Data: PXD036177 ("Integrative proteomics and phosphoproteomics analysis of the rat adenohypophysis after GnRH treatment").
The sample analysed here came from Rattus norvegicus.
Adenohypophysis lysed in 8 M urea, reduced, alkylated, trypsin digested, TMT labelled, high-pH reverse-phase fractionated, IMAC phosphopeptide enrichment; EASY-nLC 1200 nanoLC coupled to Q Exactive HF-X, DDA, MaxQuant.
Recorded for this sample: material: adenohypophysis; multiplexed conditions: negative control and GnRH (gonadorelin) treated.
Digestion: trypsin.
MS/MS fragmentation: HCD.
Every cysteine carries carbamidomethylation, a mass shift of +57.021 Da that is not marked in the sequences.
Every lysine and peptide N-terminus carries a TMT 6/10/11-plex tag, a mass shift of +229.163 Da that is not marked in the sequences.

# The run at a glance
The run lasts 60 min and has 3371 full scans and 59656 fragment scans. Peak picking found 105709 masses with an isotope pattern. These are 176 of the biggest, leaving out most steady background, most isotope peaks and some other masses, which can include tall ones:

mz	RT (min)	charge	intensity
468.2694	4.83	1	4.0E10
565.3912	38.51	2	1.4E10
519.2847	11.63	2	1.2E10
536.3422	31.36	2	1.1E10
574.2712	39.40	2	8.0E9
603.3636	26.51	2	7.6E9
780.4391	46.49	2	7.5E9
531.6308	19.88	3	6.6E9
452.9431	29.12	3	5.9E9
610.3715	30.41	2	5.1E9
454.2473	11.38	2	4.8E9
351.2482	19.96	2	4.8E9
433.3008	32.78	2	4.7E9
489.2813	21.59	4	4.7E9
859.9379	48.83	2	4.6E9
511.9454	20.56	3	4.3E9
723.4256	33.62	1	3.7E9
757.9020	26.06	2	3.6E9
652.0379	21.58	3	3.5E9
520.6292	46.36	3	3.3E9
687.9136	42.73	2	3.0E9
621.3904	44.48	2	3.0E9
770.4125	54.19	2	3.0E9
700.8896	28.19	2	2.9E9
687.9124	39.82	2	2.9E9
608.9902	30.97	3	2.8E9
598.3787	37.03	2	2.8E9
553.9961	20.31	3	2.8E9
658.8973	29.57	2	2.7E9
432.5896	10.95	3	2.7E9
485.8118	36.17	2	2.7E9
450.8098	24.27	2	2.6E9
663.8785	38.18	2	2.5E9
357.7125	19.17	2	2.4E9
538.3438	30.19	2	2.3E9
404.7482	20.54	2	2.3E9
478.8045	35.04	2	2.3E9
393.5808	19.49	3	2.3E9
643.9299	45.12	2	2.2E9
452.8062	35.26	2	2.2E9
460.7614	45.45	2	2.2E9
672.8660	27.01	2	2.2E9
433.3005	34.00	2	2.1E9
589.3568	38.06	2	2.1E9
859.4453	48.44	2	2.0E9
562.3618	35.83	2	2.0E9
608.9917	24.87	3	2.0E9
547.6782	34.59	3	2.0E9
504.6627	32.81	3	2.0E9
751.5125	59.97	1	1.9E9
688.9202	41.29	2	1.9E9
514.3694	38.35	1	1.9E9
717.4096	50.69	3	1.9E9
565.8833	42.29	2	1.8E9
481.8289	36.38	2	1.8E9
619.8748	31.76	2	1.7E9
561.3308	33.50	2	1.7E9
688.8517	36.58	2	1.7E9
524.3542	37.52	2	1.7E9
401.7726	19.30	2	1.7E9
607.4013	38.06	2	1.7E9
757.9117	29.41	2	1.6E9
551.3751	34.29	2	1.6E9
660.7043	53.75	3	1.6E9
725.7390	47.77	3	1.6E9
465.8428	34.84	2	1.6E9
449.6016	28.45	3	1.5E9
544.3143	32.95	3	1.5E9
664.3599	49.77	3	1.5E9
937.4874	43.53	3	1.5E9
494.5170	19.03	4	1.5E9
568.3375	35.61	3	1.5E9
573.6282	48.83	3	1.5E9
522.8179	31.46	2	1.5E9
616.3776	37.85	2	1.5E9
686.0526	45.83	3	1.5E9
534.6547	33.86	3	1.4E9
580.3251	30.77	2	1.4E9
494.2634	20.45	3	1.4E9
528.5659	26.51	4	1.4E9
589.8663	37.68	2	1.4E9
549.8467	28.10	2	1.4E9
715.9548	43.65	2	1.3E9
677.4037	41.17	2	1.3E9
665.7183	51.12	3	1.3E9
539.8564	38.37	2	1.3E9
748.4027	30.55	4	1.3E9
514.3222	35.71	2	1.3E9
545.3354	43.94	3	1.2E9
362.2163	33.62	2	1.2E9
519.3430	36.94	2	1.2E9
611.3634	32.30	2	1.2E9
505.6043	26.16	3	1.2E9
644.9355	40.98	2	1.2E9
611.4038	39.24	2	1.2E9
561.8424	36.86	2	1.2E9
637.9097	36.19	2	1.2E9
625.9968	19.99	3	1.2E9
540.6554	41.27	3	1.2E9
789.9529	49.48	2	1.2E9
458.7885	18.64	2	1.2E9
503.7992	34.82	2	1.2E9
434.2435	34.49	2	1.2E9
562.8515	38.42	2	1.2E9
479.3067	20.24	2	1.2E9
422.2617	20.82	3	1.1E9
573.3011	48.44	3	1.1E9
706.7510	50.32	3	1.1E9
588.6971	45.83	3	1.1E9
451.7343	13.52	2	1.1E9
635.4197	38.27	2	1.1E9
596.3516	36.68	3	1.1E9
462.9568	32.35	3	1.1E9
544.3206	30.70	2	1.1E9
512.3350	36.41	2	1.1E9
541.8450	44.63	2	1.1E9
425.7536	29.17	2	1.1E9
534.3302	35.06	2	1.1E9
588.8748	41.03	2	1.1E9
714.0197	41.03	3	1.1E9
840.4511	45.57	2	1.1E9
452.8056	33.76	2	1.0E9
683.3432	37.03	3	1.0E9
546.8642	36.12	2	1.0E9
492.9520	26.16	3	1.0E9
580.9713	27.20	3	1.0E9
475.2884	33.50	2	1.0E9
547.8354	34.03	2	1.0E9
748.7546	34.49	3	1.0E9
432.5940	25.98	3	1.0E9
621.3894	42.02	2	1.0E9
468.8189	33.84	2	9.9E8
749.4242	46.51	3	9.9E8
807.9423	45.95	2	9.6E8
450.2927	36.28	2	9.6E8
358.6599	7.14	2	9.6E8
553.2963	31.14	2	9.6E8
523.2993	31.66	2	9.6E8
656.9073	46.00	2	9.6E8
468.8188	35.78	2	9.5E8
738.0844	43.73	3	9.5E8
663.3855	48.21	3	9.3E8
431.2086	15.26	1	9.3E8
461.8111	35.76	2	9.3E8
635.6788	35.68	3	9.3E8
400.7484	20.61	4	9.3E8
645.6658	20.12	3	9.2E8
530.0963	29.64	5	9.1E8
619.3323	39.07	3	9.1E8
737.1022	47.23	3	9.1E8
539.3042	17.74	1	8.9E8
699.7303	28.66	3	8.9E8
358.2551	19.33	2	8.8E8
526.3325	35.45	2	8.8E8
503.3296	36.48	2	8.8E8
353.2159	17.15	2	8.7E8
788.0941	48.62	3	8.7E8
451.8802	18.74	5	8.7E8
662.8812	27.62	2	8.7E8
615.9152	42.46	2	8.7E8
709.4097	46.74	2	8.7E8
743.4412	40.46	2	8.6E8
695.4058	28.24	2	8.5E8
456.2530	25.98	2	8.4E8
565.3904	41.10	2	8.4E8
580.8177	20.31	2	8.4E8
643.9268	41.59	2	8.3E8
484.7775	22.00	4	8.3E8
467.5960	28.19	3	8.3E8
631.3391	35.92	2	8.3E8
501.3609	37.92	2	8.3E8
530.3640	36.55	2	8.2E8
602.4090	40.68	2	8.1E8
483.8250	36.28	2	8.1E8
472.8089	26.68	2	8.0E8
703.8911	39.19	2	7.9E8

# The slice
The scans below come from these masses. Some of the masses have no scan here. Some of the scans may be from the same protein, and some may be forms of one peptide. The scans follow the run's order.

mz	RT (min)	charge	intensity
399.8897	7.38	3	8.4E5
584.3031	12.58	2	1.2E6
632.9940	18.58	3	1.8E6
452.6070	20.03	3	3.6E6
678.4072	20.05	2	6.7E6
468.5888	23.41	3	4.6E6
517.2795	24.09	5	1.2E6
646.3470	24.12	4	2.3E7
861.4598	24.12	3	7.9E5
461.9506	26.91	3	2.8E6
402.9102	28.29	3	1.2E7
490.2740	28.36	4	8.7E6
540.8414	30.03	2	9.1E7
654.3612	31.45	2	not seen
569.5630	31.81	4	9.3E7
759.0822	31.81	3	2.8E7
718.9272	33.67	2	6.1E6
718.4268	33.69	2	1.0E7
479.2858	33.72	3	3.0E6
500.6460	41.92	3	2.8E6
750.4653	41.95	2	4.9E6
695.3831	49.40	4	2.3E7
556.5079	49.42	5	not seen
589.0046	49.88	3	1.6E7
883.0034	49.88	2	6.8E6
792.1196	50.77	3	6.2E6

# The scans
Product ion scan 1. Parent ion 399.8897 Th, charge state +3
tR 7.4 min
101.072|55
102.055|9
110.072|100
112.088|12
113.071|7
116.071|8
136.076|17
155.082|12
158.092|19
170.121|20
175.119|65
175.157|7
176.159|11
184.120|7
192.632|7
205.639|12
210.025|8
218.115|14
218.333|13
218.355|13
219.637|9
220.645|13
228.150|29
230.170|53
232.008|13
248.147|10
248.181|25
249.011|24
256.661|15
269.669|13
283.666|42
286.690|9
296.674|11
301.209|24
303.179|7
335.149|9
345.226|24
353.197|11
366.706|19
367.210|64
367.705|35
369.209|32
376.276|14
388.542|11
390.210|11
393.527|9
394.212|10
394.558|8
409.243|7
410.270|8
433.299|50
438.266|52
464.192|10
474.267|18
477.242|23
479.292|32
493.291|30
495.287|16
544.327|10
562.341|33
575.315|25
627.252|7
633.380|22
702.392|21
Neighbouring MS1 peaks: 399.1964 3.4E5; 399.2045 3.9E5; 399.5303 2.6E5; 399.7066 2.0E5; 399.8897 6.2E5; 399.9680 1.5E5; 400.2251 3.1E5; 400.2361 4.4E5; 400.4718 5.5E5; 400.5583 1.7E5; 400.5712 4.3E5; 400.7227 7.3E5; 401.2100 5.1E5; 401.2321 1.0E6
Top hit: HQQTEGLR
Estimated confidence: almost certain
Other possibilities: none
Protein: a variant or close relative of Zinc finger homeobox 3 (Zfhx3, A0ABK0L407)
Peak annotations: 101.072 (immonium Q), 102.055 (immonium E), 110.072 (immonium H), 112.088 (immonium R-17), 158.092 (y1-17), 175.119 (y1), 184.120 (b1(2+)), 230.170 (whole tag), 248.147 (b2(2+)), 345.226 (y3), 394.212 (prec-17(3+)), 474.267 (y4), 495.287 (b2), 575.315 (y5)

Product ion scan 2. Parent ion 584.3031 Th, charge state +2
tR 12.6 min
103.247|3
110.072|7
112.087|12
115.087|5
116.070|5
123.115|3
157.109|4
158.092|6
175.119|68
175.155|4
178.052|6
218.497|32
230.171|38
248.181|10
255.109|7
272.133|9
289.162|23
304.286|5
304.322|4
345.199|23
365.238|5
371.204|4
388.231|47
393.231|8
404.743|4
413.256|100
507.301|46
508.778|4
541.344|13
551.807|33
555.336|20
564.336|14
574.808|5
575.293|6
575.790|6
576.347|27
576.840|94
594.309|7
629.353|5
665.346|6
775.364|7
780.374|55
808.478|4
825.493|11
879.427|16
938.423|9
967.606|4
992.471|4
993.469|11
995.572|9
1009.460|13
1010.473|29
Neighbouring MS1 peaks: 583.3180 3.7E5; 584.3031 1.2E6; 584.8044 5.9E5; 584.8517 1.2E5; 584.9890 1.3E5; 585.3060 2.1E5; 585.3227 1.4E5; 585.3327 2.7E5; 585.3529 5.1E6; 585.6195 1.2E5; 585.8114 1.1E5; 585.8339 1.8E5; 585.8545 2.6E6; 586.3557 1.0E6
Top hit: YSNADVNR
Estimated confidence: almost certain
Other possibilities: none
Protein: Zinc finger homeobox 3 (Zfhx3, A0ABK0L407)
Peak annotations: 112.087 (immonium R-17), 157.109 (y1-18), 158.092 (y1-17), 175.119 (y1), 230.171 (whole tag), 272.133 (y2-17), 289.162 (y2), 365.238 (a1), 371.204 (y3-17), 388.231 (y3), 393.231 (b1), 575.293 (prec-18(2+)), 575.790 (prec-17(2+)), 594.309 (b3), 665.346 (b4), 775.364 (y7), 780.374 (b5)

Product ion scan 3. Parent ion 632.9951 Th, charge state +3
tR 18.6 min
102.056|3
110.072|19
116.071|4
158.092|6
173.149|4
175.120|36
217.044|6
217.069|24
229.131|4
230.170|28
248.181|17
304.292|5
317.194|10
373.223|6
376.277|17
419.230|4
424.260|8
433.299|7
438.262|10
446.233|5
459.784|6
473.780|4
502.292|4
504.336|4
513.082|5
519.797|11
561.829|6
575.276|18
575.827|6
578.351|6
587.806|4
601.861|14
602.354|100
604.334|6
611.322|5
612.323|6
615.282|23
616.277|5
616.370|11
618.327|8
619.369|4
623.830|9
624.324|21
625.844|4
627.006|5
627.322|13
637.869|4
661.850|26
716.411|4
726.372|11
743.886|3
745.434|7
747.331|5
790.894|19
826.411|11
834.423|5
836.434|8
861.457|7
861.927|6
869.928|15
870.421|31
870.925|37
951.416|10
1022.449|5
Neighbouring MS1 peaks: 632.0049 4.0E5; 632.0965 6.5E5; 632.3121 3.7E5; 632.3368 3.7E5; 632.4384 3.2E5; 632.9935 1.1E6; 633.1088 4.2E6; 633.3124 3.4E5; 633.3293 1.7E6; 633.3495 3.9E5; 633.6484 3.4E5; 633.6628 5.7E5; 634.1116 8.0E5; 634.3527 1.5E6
Top hit: KCQAGFGDEEAAR
Estimated confidence: almost certain
Other possibilities: none
Protein: Zinc finger homeobox 3 (Zfhx3, A0ABK0L407)
Peak annotations: 102.056 (immonium E), 158.092 (y1-17), 175.120 (y1), 229.131 (y2-17), 230.170 (whole tag), 317.194 (y3), 438.262 (b3(2+)), 446.233 (y4), 473.780 (b4(2+)), 502.292 (b5(2+)), 575.276 (y5), 575.827 (b6(2+)), 604.334 (b7(2+)), 627.322 (prec-17(3+)), 661.850 (b8(2+)), 726.372 (b9(2+)), 747.331 (y7), 790.894 (b10(2+)), 826.411 (b11(2+)), 861.927 (b12(2+)), 951.416 (y9), 1022.449 (y10)

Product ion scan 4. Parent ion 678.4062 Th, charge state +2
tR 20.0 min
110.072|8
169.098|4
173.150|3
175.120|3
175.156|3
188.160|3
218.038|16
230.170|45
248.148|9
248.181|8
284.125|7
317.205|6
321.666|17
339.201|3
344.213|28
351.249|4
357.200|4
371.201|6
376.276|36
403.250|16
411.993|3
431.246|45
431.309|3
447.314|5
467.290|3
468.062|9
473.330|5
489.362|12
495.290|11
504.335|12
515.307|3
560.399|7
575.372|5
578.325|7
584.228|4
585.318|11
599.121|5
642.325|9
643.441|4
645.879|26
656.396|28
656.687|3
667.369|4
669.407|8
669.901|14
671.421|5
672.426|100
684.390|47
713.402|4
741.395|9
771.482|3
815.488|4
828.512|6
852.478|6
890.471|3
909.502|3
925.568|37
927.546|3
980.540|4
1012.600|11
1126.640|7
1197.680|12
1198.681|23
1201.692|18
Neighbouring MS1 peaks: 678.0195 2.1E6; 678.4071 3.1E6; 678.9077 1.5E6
Top hit: NSPGVPAGAK
Estimated confidence: almost certain
Other possibilities: none
Protein: Golgin subfamily A member 2 (Golga2, Q62839)
Peak annotations: 169.098 (PA internal), 230.170 (whole tag), 344.213 (b1), 376.276 (y1), 403.250 (a2), 431.246 (b2), 447.314 (y2), 504.335 (y3), 575.372 (y4), 585.318 (b4), 656.396 (a5), 669.407 (prec-18(2+)), 672.426 (y5), 684.390 (b5), 828.512 (y7), 852.478 (b7), 909.502 (b8), 925.568 (y8), 980.540 (b9), 1012.600 (y9)

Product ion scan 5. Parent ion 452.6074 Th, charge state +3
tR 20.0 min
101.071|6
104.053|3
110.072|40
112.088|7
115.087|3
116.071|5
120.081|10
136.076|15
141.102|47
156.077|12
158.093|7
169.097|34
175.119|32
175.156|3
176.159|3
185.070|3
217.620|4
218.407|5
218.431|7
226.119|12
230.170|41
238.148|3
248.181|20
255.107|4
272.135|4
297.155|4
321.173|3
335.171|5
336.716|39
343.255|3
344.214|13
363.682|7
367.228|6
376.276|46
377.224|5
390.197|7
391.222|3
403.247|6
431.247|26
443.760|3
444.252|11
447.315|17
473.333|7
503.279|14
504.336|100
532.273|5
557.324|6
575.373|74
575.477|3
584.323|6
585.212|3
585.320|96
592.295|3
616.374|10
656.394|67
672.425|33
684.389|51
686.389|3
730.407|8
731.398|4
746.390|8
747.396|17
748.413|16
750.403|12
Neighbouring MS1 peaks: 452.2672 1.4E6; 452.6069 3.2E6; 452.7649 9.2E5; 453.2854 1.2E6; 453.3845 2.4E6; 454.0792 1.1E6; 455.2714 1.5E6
The same neutral mass as scan 4, in a different charge state and at about the same time. Shared peaks include scan 4's b2, b4, b5, y1, y2, y3, y4 and y5.
Top hit: NSPGVPAGAK
Estimated confidence: almost certain
Other possibilities: none
Protein: Golgin subfamily A member 2 (Golga2, Q62839)
Peak annotations: 141.102 (PA-28 internal), 169.097 (PA internal), 226.119 (PAG internal), 230.170 (whole tag), 297.155 (PAGA internal), 336.716 (y5(2+)), 344.214 (b1), 376.276 (y1), 403.247 (a2), 431.247 (b2), 447.315 (y2), 504.336 (y3), 557.324 (a4), 575.373 (y4), 585.320 (b4), 656.394 (a5), 672.425 (y5), 684.389 (b5)

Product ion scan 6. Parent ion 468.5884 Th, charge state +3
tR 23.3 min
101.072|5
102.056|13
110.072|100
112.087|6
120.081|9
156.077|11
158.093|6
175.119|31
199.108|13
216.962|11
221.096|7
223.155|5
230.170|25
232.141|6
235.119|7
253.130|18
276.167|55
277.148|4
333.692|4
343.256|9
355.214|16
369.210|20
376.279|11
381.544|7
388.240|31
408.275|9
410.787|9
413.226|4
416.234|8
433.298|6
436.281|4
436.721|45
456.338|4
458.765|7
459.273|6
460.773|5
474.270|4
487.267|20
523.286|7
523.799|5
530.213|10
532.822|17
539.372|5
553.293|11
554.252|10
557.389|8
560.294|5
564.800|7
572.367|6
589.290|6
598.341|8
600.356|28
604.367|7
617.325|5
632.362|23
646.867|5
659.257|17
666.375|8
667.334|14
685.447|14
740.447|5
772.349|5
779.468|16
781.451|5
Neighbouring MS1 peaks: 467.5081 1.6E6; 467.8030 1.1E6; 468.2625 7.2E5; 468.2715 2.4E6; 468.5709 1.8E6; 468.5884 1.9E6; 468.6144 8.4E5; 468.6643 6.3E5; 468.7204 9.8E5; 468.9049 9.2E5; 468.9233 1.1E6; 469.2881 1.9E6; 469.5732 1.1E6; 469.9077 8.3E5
Top hit: EQLHLYDTR
Estimated confidence: almost certain
Other possibilities: none
Protein: NFKB inhibitor interacting Ras-like 1 (Nkiras1, A0A8I6APQ3)
Peak annotations: 101.072 (immonium Q), 102.056 (immonium E), 110.072 (immonium H), 112.087 (immonium R-17), 158.093 (y1-17), 175.119 (y1), 230.170 (whole tag), 276.167 (y2), 369.210 (b4(2+)), 459.273 (a2), 487.267 (b2), 554.252 (y4), 564.800 (b7(2+)), 572.367 (a3), 600.356 (b3), 667.334 (y5)

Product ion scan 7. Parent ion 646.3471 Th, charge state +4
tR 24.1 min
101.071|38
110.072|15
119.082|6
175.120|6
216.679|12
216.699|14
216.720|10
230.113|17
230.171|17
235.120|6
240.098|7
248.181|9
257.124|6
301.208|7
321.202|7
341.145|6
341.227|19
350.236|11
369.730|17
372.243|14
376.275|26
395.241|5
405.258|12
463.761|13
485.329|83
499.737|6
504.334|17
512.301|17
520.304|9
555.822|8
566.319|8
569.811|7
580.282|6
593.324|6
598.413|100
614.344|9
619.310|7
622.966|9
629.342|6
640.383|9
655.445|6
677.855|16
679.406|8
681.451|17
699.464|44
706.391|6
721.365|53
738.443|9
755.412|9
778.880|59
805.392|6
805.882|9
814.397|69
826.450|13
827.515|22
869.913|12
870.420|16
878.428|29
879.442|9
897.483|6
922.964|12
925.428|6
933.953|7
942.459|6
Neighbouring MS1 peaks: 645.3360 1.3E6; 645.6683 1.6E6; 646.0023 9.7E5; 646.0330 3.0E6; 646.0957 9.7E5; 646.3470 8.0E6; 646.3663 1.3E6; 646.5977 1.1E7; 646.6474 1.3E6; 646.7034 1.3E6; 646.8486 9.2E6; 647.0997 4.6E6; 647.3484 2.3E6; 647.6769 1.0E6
Top hit: AALLTQQADSSEDREPHQK
Estimated confidence: almost certain
Other possibilities: none
Protein: Zinc phosphodiesterase ELAC protein 2 (Elac2, Q8CGS5)
Peak annotations: 101.071 (immonium Q), 110.072 (immonium H), 230.113 (TQ internal), 230.171 (whole tag), 235.120 (PH internal), 257.124 (QQ internal), 301.208 (b1), 321.202 (y3(2+)), 369.730 (y4(2+)), 372.243 (b2), 376.275 (y1), 485.329 (b3), 504.334 (y2), 512.301 (y6(2+)), 569.811 (y7(2+)), 598.413 (b4), 677.855 (y9(2+)), 681.451 (b5-18), 699.464 (b5), 721.365 (y10(2+)), 738.443 (y4), 778.880 (y11(2+)), 805.392 (y12-18(2+)), 805.882 (y12-17(2+)), 814.397 (y12(2+)), 827.515 (b6), 869.913 (y13-17(2+)), 870.420 (y13-17(2+)+i), 878.428 (y13(2+)), 922.964 (b15(2+)), 933.953 (y14-17(2+)), 942.459 (y14(2+))

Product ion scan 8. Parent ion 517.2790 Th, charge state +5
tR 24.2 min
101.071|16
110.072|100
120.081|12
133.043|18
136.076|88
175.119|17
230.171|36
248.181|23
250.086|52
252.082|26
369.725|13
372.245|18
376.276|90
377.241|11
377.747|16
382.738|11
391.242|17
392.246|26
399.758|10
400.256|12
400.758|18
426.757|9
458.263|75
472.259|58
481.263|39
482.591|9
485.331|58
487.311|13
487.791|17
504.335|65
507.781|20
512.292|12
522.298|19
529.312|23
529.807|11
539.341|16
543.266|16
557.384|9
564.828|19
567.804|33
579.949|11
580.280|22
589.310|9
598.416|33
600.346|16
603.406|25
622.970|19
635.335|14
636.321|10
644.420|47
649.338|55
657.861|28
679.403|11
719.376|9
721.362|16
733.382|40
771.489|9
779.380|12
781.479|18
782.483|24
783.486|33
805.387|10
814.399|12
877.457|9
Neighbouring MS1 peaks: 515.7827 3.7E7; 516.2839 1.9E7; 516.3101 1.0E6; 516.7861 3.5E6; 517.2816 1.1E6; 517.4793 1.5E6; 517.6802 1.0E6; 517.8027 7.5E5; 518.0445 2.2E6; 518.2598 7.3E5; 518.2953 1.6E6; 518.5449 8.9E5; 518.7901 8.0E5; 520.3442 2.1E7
The same neutral mass as scan 7, in a different charge state and at about the same time. Recurring here: that scan's b3, b4, y1, y2, y4(2+), y6(2+), y10(2+) and y12(2+).
Top hit: AALLTQQADSSEDREPHQK
Estimated confidence: almost certain
Other possibilities: none
Protein: Zinc phosphodiesterase ELAC protein 2 (Elac2, Q8CGS5)
Peak annotations: 101.071 (immonium Q), 110.072 (immonium H), 230.171 (whole tag), 369.725 (y4(2+)), 372.245 (b2), 376.276 (y1), 485.331 (b3), 487.311 (y2-17), 504.335 (y2), 512.292 (y6(2+)), 543.266 (y12(3+)), 598.416 (b4), 721.362 (y10(2+)), 805.387 (y12-18(2+)), 814.399 (y12(2+))

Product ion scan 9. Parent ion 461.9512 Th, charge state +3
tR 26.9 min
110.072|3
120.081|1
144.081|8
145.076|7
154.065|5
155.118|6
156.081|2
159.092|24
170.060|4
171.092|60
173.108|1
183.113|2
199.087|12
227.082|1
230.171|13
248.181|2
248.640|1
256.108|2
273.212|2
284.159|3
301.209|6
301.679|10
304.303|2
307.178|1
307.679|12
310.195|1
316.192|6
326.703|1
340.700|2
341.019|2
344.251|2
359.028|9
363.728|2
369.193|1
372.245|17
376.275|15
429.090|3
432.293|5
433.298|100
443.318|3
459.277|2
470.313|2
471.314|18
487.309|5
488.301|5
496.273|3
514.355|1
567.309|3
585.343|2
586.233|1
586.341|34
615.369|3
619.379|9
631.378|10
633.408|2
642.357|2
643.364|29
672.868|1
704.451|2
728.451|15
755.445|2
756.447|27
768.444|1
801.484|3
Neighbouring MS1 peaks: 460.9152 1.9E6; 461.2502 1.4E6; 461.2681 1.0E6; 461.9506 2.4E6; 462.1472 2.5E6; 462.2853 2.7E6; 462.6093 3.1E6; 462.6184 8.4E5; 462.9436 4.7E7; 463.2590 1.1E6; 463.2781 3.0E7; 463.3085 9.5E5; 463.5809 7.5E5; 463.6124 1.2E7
Top hit: EHALASLGK
Estimated confidence: almost certain
Other possibilities: none
Protein: Zinc phosphodiesterase ELAC protein 2 (Elac2, Q8CGS5)
Peak annotations: 110.072 (immonium H), 230.171 (whole tag), 248.640 (b2(2+)), 284.159 (b3(2+)), 340.700 (b4(2+)), 376.275 (y1), 433.298 (y2), 496.273 (b2), 567.309 (b3), 633.408 (y4), 704.451 (y5)

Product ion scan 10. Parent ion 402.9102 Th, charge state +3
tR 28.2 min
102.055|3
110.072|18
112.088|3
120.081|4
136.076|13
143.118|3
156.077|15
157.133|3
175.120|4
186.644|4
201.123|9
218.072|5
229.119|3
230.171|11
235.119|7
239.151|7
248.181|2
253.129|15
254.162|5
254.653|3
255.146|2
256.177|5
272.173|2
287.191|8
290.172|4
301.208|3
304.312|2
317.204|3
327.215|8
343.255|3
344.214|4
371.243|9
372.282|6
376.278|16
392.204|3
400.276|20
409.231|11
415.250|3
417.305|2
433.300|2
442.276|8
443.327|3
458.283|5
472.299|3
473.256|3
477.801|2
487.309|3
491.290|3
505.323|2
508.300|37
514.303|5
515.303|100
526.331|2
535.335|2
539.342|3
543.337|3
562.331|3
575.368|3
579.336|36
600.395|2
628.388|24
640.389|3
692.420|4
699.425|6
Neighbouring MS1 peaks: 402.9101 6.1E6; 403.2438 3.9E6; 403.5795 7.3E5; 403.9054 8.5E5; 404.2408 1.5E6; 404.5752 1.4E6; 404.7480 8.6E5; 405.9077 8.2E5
Top hit: GIDLAVRPH
Estimated confidence: almost certain
Other possibilities: none
Protein: Zinc phosphodiesterase ELAC protein 2 (Elac2, Q8CGS5)
Peak annotations: 110.072 (immonium H), 112.088 (immonium R-17), 156.077 (y1), 201.123 (ID-28 internal), 229.119 (ID internal), 230.171 (whole tag), 235.119 (y2-18), 253.129 (y2), 254.162 (RP internal), 254.653 (y4(2+)), 256.177 (VR internal), 287.191 (b1), 290.172 (y5(2+)), 327.215 (AVR internal), 372.282 (a2), 392.204 (y3-17), 400.276 (b2), 409.231 (y3), 477.801 (b7(2+)), 487.309 (a3), 508.300 (y4), 515.303 (b3), 526.331 (b8(2+)), 579.336 (y5), 600.395 (a4), 628.388 (b4), 692.420 (y6), 699.425 (b5)

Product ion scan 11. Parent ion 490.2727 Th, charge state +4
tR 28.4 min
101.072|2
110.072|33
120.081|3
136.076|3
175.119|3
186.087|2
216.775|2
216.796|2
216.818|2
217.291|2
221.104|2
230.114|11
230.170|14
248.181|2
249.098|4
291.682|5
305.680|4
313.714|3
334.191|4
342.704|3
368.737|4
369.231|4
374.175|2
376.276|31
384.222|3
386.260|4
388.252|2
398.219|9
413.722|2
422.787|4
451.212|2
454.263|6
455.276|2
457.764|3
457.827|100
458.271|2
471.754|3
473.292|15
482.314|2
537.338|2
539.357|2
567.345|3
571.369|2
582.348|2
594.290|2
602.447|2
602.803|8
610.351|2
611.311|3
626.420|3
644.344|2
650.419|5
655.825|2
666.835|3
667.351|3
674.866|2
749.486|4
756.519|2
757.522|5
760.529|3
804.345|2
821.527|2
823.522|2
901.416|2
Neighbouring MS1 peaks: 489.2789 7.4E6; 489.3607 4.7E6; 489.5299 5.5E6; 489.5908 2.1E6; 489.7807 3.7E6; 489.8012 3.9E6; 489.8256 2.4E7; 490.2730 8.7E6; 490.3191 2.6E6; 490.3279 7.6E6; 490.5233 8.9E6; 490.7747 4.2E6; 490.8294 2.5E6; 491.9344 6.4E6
Top hit: GVSHGQFFDQHLK
Estimated confidence: almost certain
Other possibilities: none
Protein: Alpha-1,3-mannosyl-glycoprotein 2-beta-N-acetylglucosaminyltransferase (Mgat1, Q09325)
Peak annotations: 101.072 (immonium Q), 110.072 (immonium H), 120.081 (immonium F), 230.170 (whole tag), 305.680 (b4(2+)), 313.714 (y3(2+)), 334.191 (b5(2+)), 369.231 (y4-17(2+)), 376.276 (y1), 386.260 (b2), 398.219 (b6(2+)), 471.754 (b7(2+)), 473.292 (b3), 594.290 (b9-17(2+)), 602.803 (b9(2+)), 610.351 (b4), 626.420 (y3), 666.835 (b10(2+)), 674.866 (y9(2+))

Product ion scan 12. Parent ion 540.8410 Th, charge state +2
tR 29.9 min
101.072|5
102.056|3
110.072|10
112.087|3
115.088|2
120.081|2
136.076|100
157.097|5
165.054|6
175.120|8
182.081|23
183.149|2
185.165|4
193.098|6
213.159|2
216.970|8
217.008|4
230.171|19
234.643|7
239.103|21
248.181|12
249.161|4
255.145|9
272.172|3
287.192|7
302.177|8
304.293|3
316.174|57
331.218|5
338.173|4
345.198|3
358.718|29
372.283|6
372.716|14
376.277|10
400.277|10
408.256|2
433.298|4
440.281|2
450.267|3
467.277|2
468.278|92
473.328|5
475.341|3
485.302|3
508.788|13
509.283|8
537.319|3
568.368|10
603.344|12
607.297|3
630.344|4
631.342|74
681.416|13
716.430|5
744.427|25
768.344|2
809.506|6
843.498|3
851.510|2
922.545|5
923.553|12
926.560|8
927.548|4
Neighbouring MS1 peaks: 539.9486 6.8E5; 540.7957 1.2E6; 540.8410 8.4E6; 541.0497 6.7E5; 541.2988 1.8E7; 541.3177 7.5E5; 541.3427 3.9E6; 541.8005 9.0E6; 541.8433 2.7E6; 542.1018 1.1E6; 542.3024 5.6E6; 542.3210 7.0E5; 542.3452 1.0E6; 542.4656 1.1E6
Top hit: GLPAIQPR
Estimated confidence: highly likely
Other possibilities: none
Protein: Pyridoxal phosphate homeostasis protein (Plpbp, A0ABK0LN13)
Peak annotations: 101.072 (immonium Q), 112.087 (immonium R-17), 175.120 (y1), 230.171 (whole tag), 255.145 (y2-17), 272.172 (y2), 287.192 (b1), 372.283 (a2), 400.277 (b2), 568.368 (b4), 681.416 (y6), 809.506 (b6)

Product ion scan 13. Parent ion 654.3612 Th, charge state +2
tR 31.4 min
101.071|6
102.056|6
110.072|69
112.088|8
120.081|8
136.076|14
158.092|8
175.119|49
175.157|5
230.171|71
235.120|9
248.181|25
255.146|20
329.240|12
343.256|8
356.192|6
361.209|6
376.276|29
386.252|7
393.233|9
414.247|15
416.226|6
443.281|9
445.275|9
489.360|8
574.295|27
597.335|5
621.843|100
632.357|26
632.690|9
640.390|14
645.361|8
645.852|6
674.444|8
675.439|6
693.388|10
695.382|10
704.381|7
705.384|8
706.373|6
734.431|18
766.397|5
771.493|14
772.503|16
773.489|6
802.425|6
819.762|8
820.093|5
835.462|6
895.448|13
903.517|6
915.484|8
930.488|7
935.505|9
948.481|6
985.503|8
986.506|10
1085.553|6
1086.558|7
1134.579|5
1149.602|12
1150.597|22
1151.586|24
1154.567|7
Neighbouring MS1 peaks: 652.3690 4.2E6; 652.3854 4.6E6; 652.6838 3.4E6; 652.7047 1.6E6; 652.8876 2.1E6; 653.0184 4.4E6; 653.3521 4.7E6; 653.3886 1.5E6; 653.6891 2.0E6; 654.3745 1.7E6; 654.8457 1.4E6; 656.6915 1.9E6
Top hit: YLLDSNPTR
Estimated confidence: highly likely
Other possibilities: none
Protein: Zinc finger homeobox 3 (Zfhx3, A0ABK0L407)
Peak annotations: 112.088 (immonium R-17), 136.076 (immonium Y), 158.092 (y1-17), 175.119 (y1), 230.171 (whole tag), 356.192 (y3-17), 393.233 (b1), 574.295 (y5), 645.361 (prec-18(2+)), 645.852 (prec-17(2+)), 734.431 (b4), 915.484 (y8), 935.505 (b6)
Probable co-eluting peptide: MLEYEPAAR, 2+, precursor 654.85. Ions: 414.247 (y4), 766.397 (b4), 895.448 (b5), 948.481 (y8)

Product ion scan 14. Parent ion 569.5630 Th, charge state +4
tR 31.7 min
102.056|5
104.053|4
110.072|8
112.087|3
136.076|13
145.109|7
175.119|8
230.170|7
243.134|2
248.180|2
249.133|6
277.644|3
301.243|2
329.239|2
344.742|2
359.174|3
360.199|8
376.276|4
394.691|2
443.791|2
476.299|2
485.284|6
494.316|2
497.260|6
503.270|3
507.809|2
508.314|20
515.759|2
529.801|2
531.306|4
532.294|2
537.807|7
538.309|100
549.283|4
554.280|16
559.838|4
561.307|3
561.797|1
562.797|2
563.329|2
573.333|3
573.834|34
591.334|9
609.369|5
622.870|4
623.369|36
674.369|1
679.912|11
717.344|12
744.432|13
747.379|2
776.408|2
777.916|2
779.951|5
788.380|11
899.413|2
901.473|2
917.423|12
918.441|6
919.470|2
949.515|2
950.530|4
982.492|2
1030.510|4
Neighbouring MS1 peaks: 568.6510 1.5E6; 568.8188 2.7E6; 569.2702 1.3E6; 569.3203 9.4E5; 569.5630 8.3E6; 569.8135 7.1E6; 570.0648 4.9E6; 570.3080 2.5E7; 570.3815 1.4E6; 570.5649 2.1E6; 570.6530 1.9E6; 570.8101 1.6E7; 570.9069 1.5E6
Top hit: TKPTEMVIEAYGHGQR
Estimated confidence: almost certain
Other possibilities: none
Protein: Pyridoxal phosphate homeostasis protein (Plpbp, A0ABK0LN13)
Peak annotations: 102.056 (immonium E), 104.053 (immonium M), 110.072 (immonium H), 112.087 (immonium R-17), 136.076 (immonium Y), 175.119 (y1), 230.170 (whole tag), 243.134 (IE internal), 249.133 (y4(2+)), 277.644 (y5(2+)), 344.742 (b2(2+)), 359.174 (y6(2+)), 360.199 (y3), 394.691 (y7(2+)), 443.791 (b4(2+)), 497.260 (y4), 508.314 (b5(2+)), 515.759 (y9(2+)), 554.280 (y5), 573.834 (b6(2+)), 623.369 (b7(2+)), 679.912 (b8(2+)), 717.344 (y6), 744.432 (b9(2+)), 779.951 (b10(2+)), 788.380 (y7), 899.413 (y8-18), 917.423 (y8), 949.515 (b13-18(2+)), 1030.510 (y9)

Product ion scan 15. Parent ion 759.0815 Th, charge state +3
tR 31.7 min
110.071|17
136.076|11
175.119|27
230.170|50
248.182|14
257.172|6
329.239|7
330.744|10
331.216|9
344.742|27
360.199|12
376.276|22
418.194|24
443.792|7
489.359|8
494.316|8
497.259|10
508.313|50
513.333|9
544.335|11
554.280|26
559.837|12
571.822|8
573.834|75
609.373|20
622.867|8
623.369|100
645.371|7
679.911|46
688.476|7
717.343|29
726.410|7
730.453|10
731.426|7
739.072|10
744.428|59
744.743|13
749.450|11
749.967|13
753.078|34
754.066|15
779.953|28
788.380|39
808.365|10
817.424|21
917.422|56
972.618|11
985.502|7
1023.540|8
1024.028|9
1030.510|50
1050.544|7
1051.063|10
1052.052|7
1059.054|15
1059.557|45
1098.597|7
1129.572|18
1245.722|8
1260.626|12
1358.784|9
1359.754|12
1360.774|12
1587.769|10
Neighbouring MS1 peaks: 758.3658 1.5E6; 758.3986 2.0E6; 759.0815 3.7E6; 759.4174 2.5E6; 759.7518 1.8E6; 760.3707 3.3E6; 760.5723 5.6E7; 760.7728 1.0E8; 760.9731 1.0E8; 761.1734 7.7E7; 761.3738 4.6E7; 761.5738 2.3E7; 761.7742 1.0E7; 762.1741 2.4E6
Same neutral mass as scan 14, at another charge and at about the same time. Recurring here: that scan's y1, y3, y4, y5, y6, y7, y8 and y9.
Top hit: TKPTEMVIEAYGHGQR
Estimated confidence: almost certain
Other possibilities: none
Protein: Pyridoxal phosphate homeostasis protein (Plpbp, A0ABK0LN13)
Peak annotations: 110.071 (immonium H), 136.076 (immonium Y), 175.119 (y1), 230.170 (whole tag), 331.216 (b1), 344.742 (b2(2+)), 360.199 (y3), 443.792 (b4(2+)), 497.259 (y4), 508.313 (b5(2+)), 554.280 (y5), 573.834 (b6(2+)), 623.369 (b7(2+)), 679.911 (b8(2+)), 688.476 (b2), 717.343 (y6), 744.428 (b9(2+)), 753.078 (prec-18(3+)), 779.953 (b10(2+)), 788.380 (y7), 917.422 (y8), 1030.510 (y9), 1051.063 (b15(2+)), 1129.572 (y10), 1245.722 (b7), 1260.626 (y11), 1587.769 (y14)

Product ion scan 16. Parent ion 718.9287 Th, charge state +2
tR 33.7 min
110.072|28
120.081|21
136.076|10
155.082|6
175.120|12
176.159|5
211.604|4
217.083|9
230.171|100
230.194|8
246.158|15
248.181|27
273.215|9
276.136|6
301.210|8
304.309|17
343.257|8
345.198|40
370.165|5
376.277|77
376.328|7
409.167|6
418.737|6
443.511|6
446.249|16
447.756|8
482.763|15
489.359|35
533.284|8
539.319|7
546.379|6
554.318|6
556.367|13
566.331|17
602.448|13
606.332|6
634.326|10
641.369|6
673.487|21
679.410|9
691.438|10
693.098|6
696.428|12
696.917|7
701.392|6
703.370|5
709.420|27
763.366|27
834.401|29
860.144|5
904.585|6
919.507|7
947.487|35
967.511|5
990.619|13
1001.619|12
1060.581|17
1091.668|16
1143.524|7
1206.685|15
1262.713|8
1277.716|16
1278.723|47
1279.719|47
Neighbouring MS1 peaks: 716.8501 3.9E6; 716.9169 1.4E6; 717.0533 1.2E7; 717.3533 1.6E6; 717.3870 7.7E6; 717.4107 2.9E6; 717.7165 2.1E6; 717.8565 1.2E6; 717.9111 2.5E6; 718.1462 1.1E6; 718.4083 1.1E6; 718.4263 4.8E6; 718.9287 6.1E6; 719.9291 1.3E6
Top hit: DTSTEALLK as its M+1 isotope
Estimated confidence: almost certain
Other possibilities: none
Protein: GATA zinc finger domain containing 2A (Gatad2a, A0ABK0LDI1)
Peak annotations: 230.171 (whole tag), 345.198 (b1), 376.277 (y1), 446.249 (b2), 489.359 (y2), 533.284 (b3), 602.448 (y3), 606.332 (a4), 634.326 (b4), 673.487 (y4), 709.420 (prec-18(2+)), 763.366 (b5), 834.401 (b6), 947.487 (b7), 990.619 (y7), 1060.581 (b8), 1091.668 (y8)

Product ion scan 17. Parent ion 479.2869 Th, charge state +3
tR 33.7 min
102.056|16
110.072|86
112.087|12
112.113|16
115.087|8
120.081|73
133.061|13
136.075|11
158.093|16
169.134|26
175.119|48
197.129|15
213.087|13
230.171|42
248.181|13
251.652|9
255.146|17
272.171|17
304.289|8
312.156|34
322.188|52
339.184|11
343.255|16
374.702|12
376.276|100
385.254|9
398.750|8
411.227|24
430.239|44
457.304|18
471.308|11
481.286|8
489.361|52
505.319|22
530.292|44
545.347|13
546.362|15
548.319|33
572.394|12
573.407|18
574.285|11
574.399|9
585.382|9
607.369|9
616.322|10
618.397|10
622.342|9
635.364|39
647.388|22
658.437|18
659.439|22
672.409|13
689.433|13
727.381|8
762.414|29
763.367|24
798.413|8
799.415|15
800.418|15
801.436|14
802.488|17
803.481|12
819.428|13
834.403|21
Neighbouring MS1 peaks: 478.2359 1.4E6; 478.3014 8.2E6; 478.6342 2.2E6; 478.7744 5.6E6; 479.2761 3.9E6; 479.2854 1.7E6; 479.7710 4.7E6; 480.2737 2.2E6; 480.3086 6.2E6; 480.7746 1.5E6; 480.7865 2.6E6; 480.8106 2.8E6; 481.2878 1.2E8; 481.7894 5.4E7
Top hit: DTSTEALLK
Estimated confidence: highly likely
Other possibilities: none
Protein: GATA zinc finger domain containing 2A (Gatad2a, A0ABK0LDI1)
Peak annotations: 102.056 (immonium E), 230.171 (whole tag), 376.276 (y1), 489.361 (y2), 616.322 (b4-18), 763.367 (b5), 834.403 (b6)

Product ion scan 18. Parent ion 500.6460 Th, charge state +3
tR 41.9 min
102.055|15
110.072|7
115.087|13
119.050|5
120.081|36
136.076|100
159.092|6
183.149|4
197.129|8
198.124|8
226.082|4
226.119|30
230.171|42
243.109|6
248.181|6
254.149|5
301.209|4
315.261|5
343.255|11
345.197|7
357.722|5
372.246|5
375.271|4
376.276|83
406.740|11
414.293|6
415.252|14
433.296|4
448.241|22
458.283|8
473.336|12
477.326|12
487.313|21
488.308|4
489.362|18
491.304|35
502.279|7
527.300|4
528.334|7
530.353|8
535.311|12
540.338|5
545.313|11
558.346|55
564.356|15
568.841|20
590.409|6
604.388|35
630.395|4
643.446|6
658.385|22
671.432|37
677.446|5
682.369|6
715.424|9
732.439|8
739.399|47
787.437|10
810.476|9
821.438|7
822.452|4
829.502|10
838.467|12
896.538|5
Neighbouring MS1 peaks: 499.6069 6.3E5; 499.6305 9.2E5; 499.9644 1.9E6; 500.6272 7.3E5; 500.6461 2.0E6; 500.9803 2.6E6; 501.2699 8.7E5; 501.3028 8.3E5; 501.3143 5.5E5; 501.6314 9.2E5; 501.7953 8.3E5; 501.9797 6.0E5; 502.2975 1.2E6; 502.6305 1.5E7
Top hit: INTLLQPDK
Estimated confidence: highly likely
Other possibilities: none
Protein: non-specific serine/threonine protein kinase (Myo3b, F1LWJ6)
Peak annotations: 230.171 (whole tag), 315.261 (a1), 343.255 (b1), 376.276 (y1), 406.740 (y5-17(2+)), 415.252 (y5(2+)), 491.304 (y2), 530.353 (a3), 540.338 (b3-18), 558.346 (b3), 671.432 (b4), 829.502 (y5)

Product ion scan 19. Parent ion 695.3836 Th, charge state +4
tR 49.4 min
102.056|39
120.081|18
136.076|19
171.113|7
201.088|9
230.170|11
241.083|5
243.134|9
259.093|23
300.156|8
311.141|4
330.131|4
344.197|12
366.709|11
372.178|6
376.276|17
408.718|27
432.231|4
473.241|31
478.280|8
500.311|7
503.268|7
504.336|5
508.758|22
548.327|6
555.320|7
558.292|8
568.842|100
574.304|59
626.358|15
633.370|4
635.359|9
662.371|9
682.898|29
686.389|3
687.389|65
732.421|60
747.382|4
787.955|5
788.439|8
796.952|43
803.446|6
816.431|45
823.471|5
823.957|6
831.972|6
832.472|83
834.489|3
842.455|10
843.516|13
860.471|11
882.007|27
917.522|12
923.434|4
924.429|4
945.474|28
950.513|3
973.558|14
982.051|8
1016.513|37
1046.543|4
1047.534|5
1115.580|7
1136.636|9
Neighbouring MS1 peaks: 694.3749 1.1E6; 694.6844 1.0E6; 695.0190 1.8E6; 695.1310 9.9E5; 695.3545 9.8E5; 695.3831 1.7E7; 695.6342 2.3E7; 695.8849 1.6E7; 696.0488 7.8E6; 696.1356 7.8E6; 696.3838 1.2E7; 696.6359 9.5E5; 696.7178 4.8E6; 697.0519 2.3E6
Top hit: SDAALEEAVAEVLDHRPIEQK
Estimated confidence: almost certain
Other possibilities: none
Protein: Exopolyphosphatase PRUNE1 (Prune1, Q6AYG3)
Peak annotations: 102.056 (immonium E), 171.113 (AV internal), 201.088 (EA internal), 230.170 (whole tag), 241.083 (EE-18 internal), 243.134 (LE internal), 259.093 (EE internal), 300.156 (EAV internal), 330.131 (EEA internal), 372.178 (LEE internal), 376.276 (y1), 432.231 (b2), 500.311 (y6(2+)), 503.268 (b3), 504.336 (y2), 555.320 (y12(3+)), 568.842 (y7(2+)), 574.304 (b4), 626.358 (y8(2+)), 682.898 (y9(2+)), 687.389 (b5), 787.955 (y11-18(2+)), 788.439 (y11-17(2+)), 796.952 (y11(2+)), 816.431 (b6), 823.471 (y12-18(2+)), 823.957 (y12-17(2+)), 832.472 (y12(2+)), 843.516 (y5), 882.007 (y13(2+)), 917.522 (y14(2+)), 945.474 (b7), 982.051 (y15(2+)), 1016.513 (b8), 1115.580 (b9)

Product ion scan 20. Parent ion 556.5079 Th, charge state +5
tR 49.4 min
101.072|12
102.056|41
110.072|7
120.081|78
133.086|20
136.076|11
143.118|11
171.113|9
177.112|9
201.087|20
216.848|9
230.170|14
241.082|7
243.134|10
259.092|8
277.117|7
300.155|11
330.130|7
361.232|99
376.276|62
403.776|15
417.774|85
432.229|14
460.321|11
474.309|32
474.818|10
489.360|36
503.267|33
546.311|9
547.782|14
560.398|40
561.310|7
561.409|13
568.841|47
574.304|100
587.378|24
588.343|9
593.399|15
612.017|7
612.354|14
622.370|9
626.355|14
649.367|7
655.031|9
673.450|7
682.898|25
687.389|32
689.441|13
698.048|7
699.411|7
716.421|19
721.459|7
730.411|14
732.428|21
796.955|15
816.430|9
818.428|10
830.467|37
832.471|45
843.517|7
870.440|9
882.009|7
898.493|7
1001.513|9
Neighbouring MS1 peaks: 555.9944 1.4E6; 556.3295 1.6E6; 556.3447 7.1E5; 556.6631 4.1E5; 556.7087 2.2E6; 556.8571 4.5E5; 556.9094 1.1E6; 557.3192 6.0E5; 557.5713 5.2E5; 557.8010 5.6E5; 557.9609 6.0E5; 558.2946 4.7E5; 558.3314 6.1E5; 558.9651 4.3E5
The same neutral mass as scan 19, in a different charge state and at about the same time. Shared peaks include that scan's y1, y5, y7(2+), y8(2+), y9(2+), y11(2+), y12(2+) and y13(2+).
Top hit: SDAALEEAVAEVLDHRPIEQK
Estimated confidence: almost certain
Other possibilities: none
Protein: Exopolyphosphatase PRUNE1 (Prune1, Q6AYG3)
Peak annotations: 101.072 (immonium Q), 102.056 (immonium E), 110.072 (immonium H), 230.170 (whole tag), 300.155 (EAV internal), 330.130 (EEA internal), 376.276 (y1), 432.229 (b2), 503.267 (b3), 546.311 (a4), 568.841 (y7(2+)), 574.304 (b4), 588.343 (y13(3+)), 612.017 (y14(3+)), 612.354 (y14(3+)+i), 626.355 (y8(2+)), 655.031 (y15(3+)), 682.898 (y9(2+)), 687.389 (b5), 698.048 (y16(3+)), 732.428 (y10(2+)), 796.955 (y11(2+)), 816.430 (b6), 832.471 (y12(2+)), 843.517 (y5), 882.009 (y13(2+))

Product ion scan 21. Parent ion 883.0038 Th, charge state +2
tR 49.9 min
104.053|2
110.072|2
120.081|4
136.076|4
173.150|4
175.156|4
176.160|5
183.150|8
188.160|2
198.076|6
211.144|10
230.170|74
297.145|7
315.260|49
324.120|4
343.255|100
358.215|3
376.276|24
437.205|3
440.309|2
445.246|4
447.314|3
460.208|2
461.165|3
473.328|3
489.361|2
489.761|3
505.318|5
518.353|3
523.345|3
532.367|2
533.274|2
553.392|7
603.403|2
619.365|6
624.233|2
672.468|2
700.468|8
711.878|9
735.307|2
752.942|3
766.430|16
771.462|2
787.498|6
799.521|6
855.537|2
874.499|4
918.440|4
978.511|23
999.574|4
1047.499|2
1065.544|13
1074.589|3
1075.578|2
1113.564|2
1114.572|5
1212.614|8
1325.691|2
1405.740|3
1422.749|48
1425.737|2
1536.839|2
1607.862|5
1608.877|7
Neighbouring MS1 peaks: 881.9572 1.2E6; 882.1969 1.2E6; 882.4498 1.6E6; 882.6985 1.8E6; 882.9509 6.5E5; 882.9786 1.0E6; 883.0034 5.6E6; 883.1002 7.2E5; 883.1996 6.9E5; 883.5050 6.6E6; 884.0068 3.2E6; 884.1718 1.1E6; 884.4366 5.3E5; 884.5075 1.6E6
Top hit: IPLFSPDFNEK
Estimated confidence: almost certain
Other possibilities: none
Protein: Zinc phosphodiesterase ELAC protein 2 (Elac2, Q8CGS5)
Peak annotations: 120.081 (immonium F), 183.150 (PL-28 internal), 211.144 (PL internal), 230.170 (whole tag), 315.260 (a1), 343.255 (b1), 358.215 (PLF internal), 376.276 (y1), 440.309 (b2), 445.246 (PLFS internal), 489.761 (y6(2+)), 505.318 (y2), 533.274 (y7(2+)), 553.392 (b3), 619.365 (y3), 672.468 (a4), 700.468 (b4), 711.878 (y10(2+)), 766.430 (y4), 787.498 (b5), 978.511 (y6), 999.574 (b7), 1065.544 (y7), 1212.614 (y8), 1325.691 (y9), 1422.749 (y10)

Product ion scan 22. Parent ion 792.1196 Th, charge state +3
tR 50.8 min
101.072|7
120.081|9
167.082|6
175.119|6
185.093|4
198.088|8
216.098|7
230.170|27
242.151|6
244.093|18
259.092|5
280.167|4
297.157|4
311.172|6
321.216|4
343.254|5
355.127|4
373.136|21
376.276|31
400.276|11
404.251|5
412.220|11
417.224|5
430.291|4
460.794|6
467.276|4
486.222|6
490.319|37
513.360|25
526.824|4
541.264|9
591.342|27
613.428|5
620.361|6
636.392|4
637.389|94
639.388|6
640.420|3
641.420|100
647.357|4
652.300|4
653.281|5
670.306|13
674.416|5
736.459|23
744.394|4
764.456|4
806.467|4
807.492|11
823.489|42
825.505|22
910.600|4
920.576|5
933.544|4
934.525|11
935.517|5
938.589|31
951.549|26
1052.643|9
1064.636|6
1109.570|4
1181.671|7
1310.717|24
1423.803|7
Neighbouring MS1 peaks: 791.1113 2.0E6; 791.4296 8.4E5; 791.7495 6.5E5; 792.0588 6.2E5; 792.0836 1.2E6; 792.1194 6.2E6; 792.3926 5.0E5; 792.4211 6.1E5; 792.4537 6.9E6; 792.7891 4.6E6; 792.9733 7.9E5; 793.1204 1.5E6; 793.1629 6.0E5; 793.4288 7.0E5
Top hit: AVLQPSINEEIQSVFNK
Estimated confidence: almost certain
Other possibilities: none
Protein: Deoxynucleotidyltransferase terminal-interacting protein 1 (Dnttip1, Q91Y53)
Peak annotations: 101.072 (immonium Q), 120.081 (immonium F), 167.082 (PS-18 internal), 185.093 (PS internal), 198.088 (QS-18 internal), 216.098 (QS internal), 230.170 (whole tag), 242.151 (LQ internal), 244.093 (NE internal), 259.092 (EE internal), 355.127 (NEE-18 internal), 373.136 (NEE internal), 376.276 (y1), 400.276 (b2), 412.220 (PSIN internal), 467.276 (y6-18(2+)), 486.222 (INEE internal), 490.319 (y2), 513.360 (b3), 541.264 (PSINE internal), 613.428 (a4), 620.361 (y3-17), 637.389 (y3), 641.420 (b4), 670.306 (PSINEE internal), 736.459 (y4), 806.467 (y5-17), 807.492 (b6-18), 823.489 (y5), 825.505 (b6), 910.600 (a7), 920.576 (b7-18), 933.544 (y6-18), 934.525 (y6-17), 938.589 (b7), 951.549 (y6), 1064.636 (y7), 1181.671 (b9), 1310.717 (b10), 1423.803 (b11)

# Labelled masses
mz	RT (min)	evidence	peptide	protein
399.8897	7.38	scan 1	HQQTEGLR	a variant or close relative of Zfhx3
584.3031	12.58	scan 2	YSNADVNR	Zfhx3
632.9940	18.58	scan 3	KCQAGFGDEEAAR	Zfhx3
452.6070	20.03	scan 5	NSPGVPAGAK	Golga2
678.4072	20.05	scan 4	NSPGVPAGAK	Golga2
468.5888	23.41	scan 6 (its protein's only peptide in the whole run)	EQLHLYDTR	Nkiras1 (rests on one peptide)
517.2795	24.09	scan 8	AALLTQQADSSEDREPHQK	Elac2
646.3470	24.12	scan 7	AALLTQQADSSEDREPHQK	Elac2
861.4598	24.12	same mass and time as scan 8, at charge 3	AALLTQQADSSEDREPHQK	Elac2
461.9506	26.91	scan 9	EHALASLGK	Elac2
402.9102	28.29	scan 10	GIDLAVRPH	Elac2
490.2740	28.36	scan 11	GVSHGQFFDQHLK	Mgat1
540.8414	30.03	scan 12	GLPAIQPR	Plpbp
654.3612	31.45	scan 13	YLLDSNPTR	Zfhx3
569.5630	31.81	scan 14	TKPTEMVIEAYGHGQR	Plpbp
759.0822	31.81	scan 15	TKPTEMVIEAYGHGQR	Plpbp
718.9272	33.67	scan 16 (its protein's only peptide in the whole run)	DTSTEALLK as its M+1 isotope	Gatad2a (rests on one peptide)
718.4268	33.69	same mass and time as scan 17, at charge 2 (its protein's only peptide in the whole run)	DTSTEALLK	Gatad2a (rests on one peptide)
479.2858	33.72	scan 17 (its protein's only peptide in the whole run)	DTSTEALLK	Gatad2a (rests on one peptide)
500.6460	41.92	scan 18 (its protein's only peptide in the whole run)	INTLLQPDK	Myo3b (rests on one peptide)
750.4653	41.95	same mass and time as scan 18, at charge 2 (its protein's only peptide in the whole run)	INTLLQPDK	Myo3b (rests on one peptide)
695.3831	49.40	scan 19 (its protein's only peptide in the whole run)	SDAALEEAVAEVLDHRPIEQK	Prune1 (rests on one peptide)
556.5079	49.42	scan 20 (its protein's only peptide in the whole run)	SDAALEEAVAEVLDHRPIEQK	Prune1 (rests on one peptide)
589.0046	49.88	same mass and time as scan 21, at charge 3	IPLFSPDFNEK	Elac2
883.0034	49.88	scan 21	IPLFSPDFNEK	Elac2
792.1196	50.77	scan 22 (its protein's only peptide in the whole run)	AVLQPSINEEIQSVFNK	Dnttip1 (rests on one peptide)

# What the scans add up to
- Scans 1, 2, 3 and 13: 4 peptides of Zinc finger homeobox 3 (Zfhx3, A0ABK0L407) or of its close relatives.
- Scans 7, 8, 9, 10 and 21: 4 peptides of Zinc phosphodiesterase ELAC protein 2 (Elac2, Q8CGS5). These scans cover residues 154-162, 562-570, 731-741 and 791-809 of its 827 residues.
- Scans 12, 14 and 15: 2 peptides of Pyridoxal phosphate homeostasis protein (Plpbp, A0ABK0LN13). These scans cover residues 34-41 and 48-63 of its 297 residues.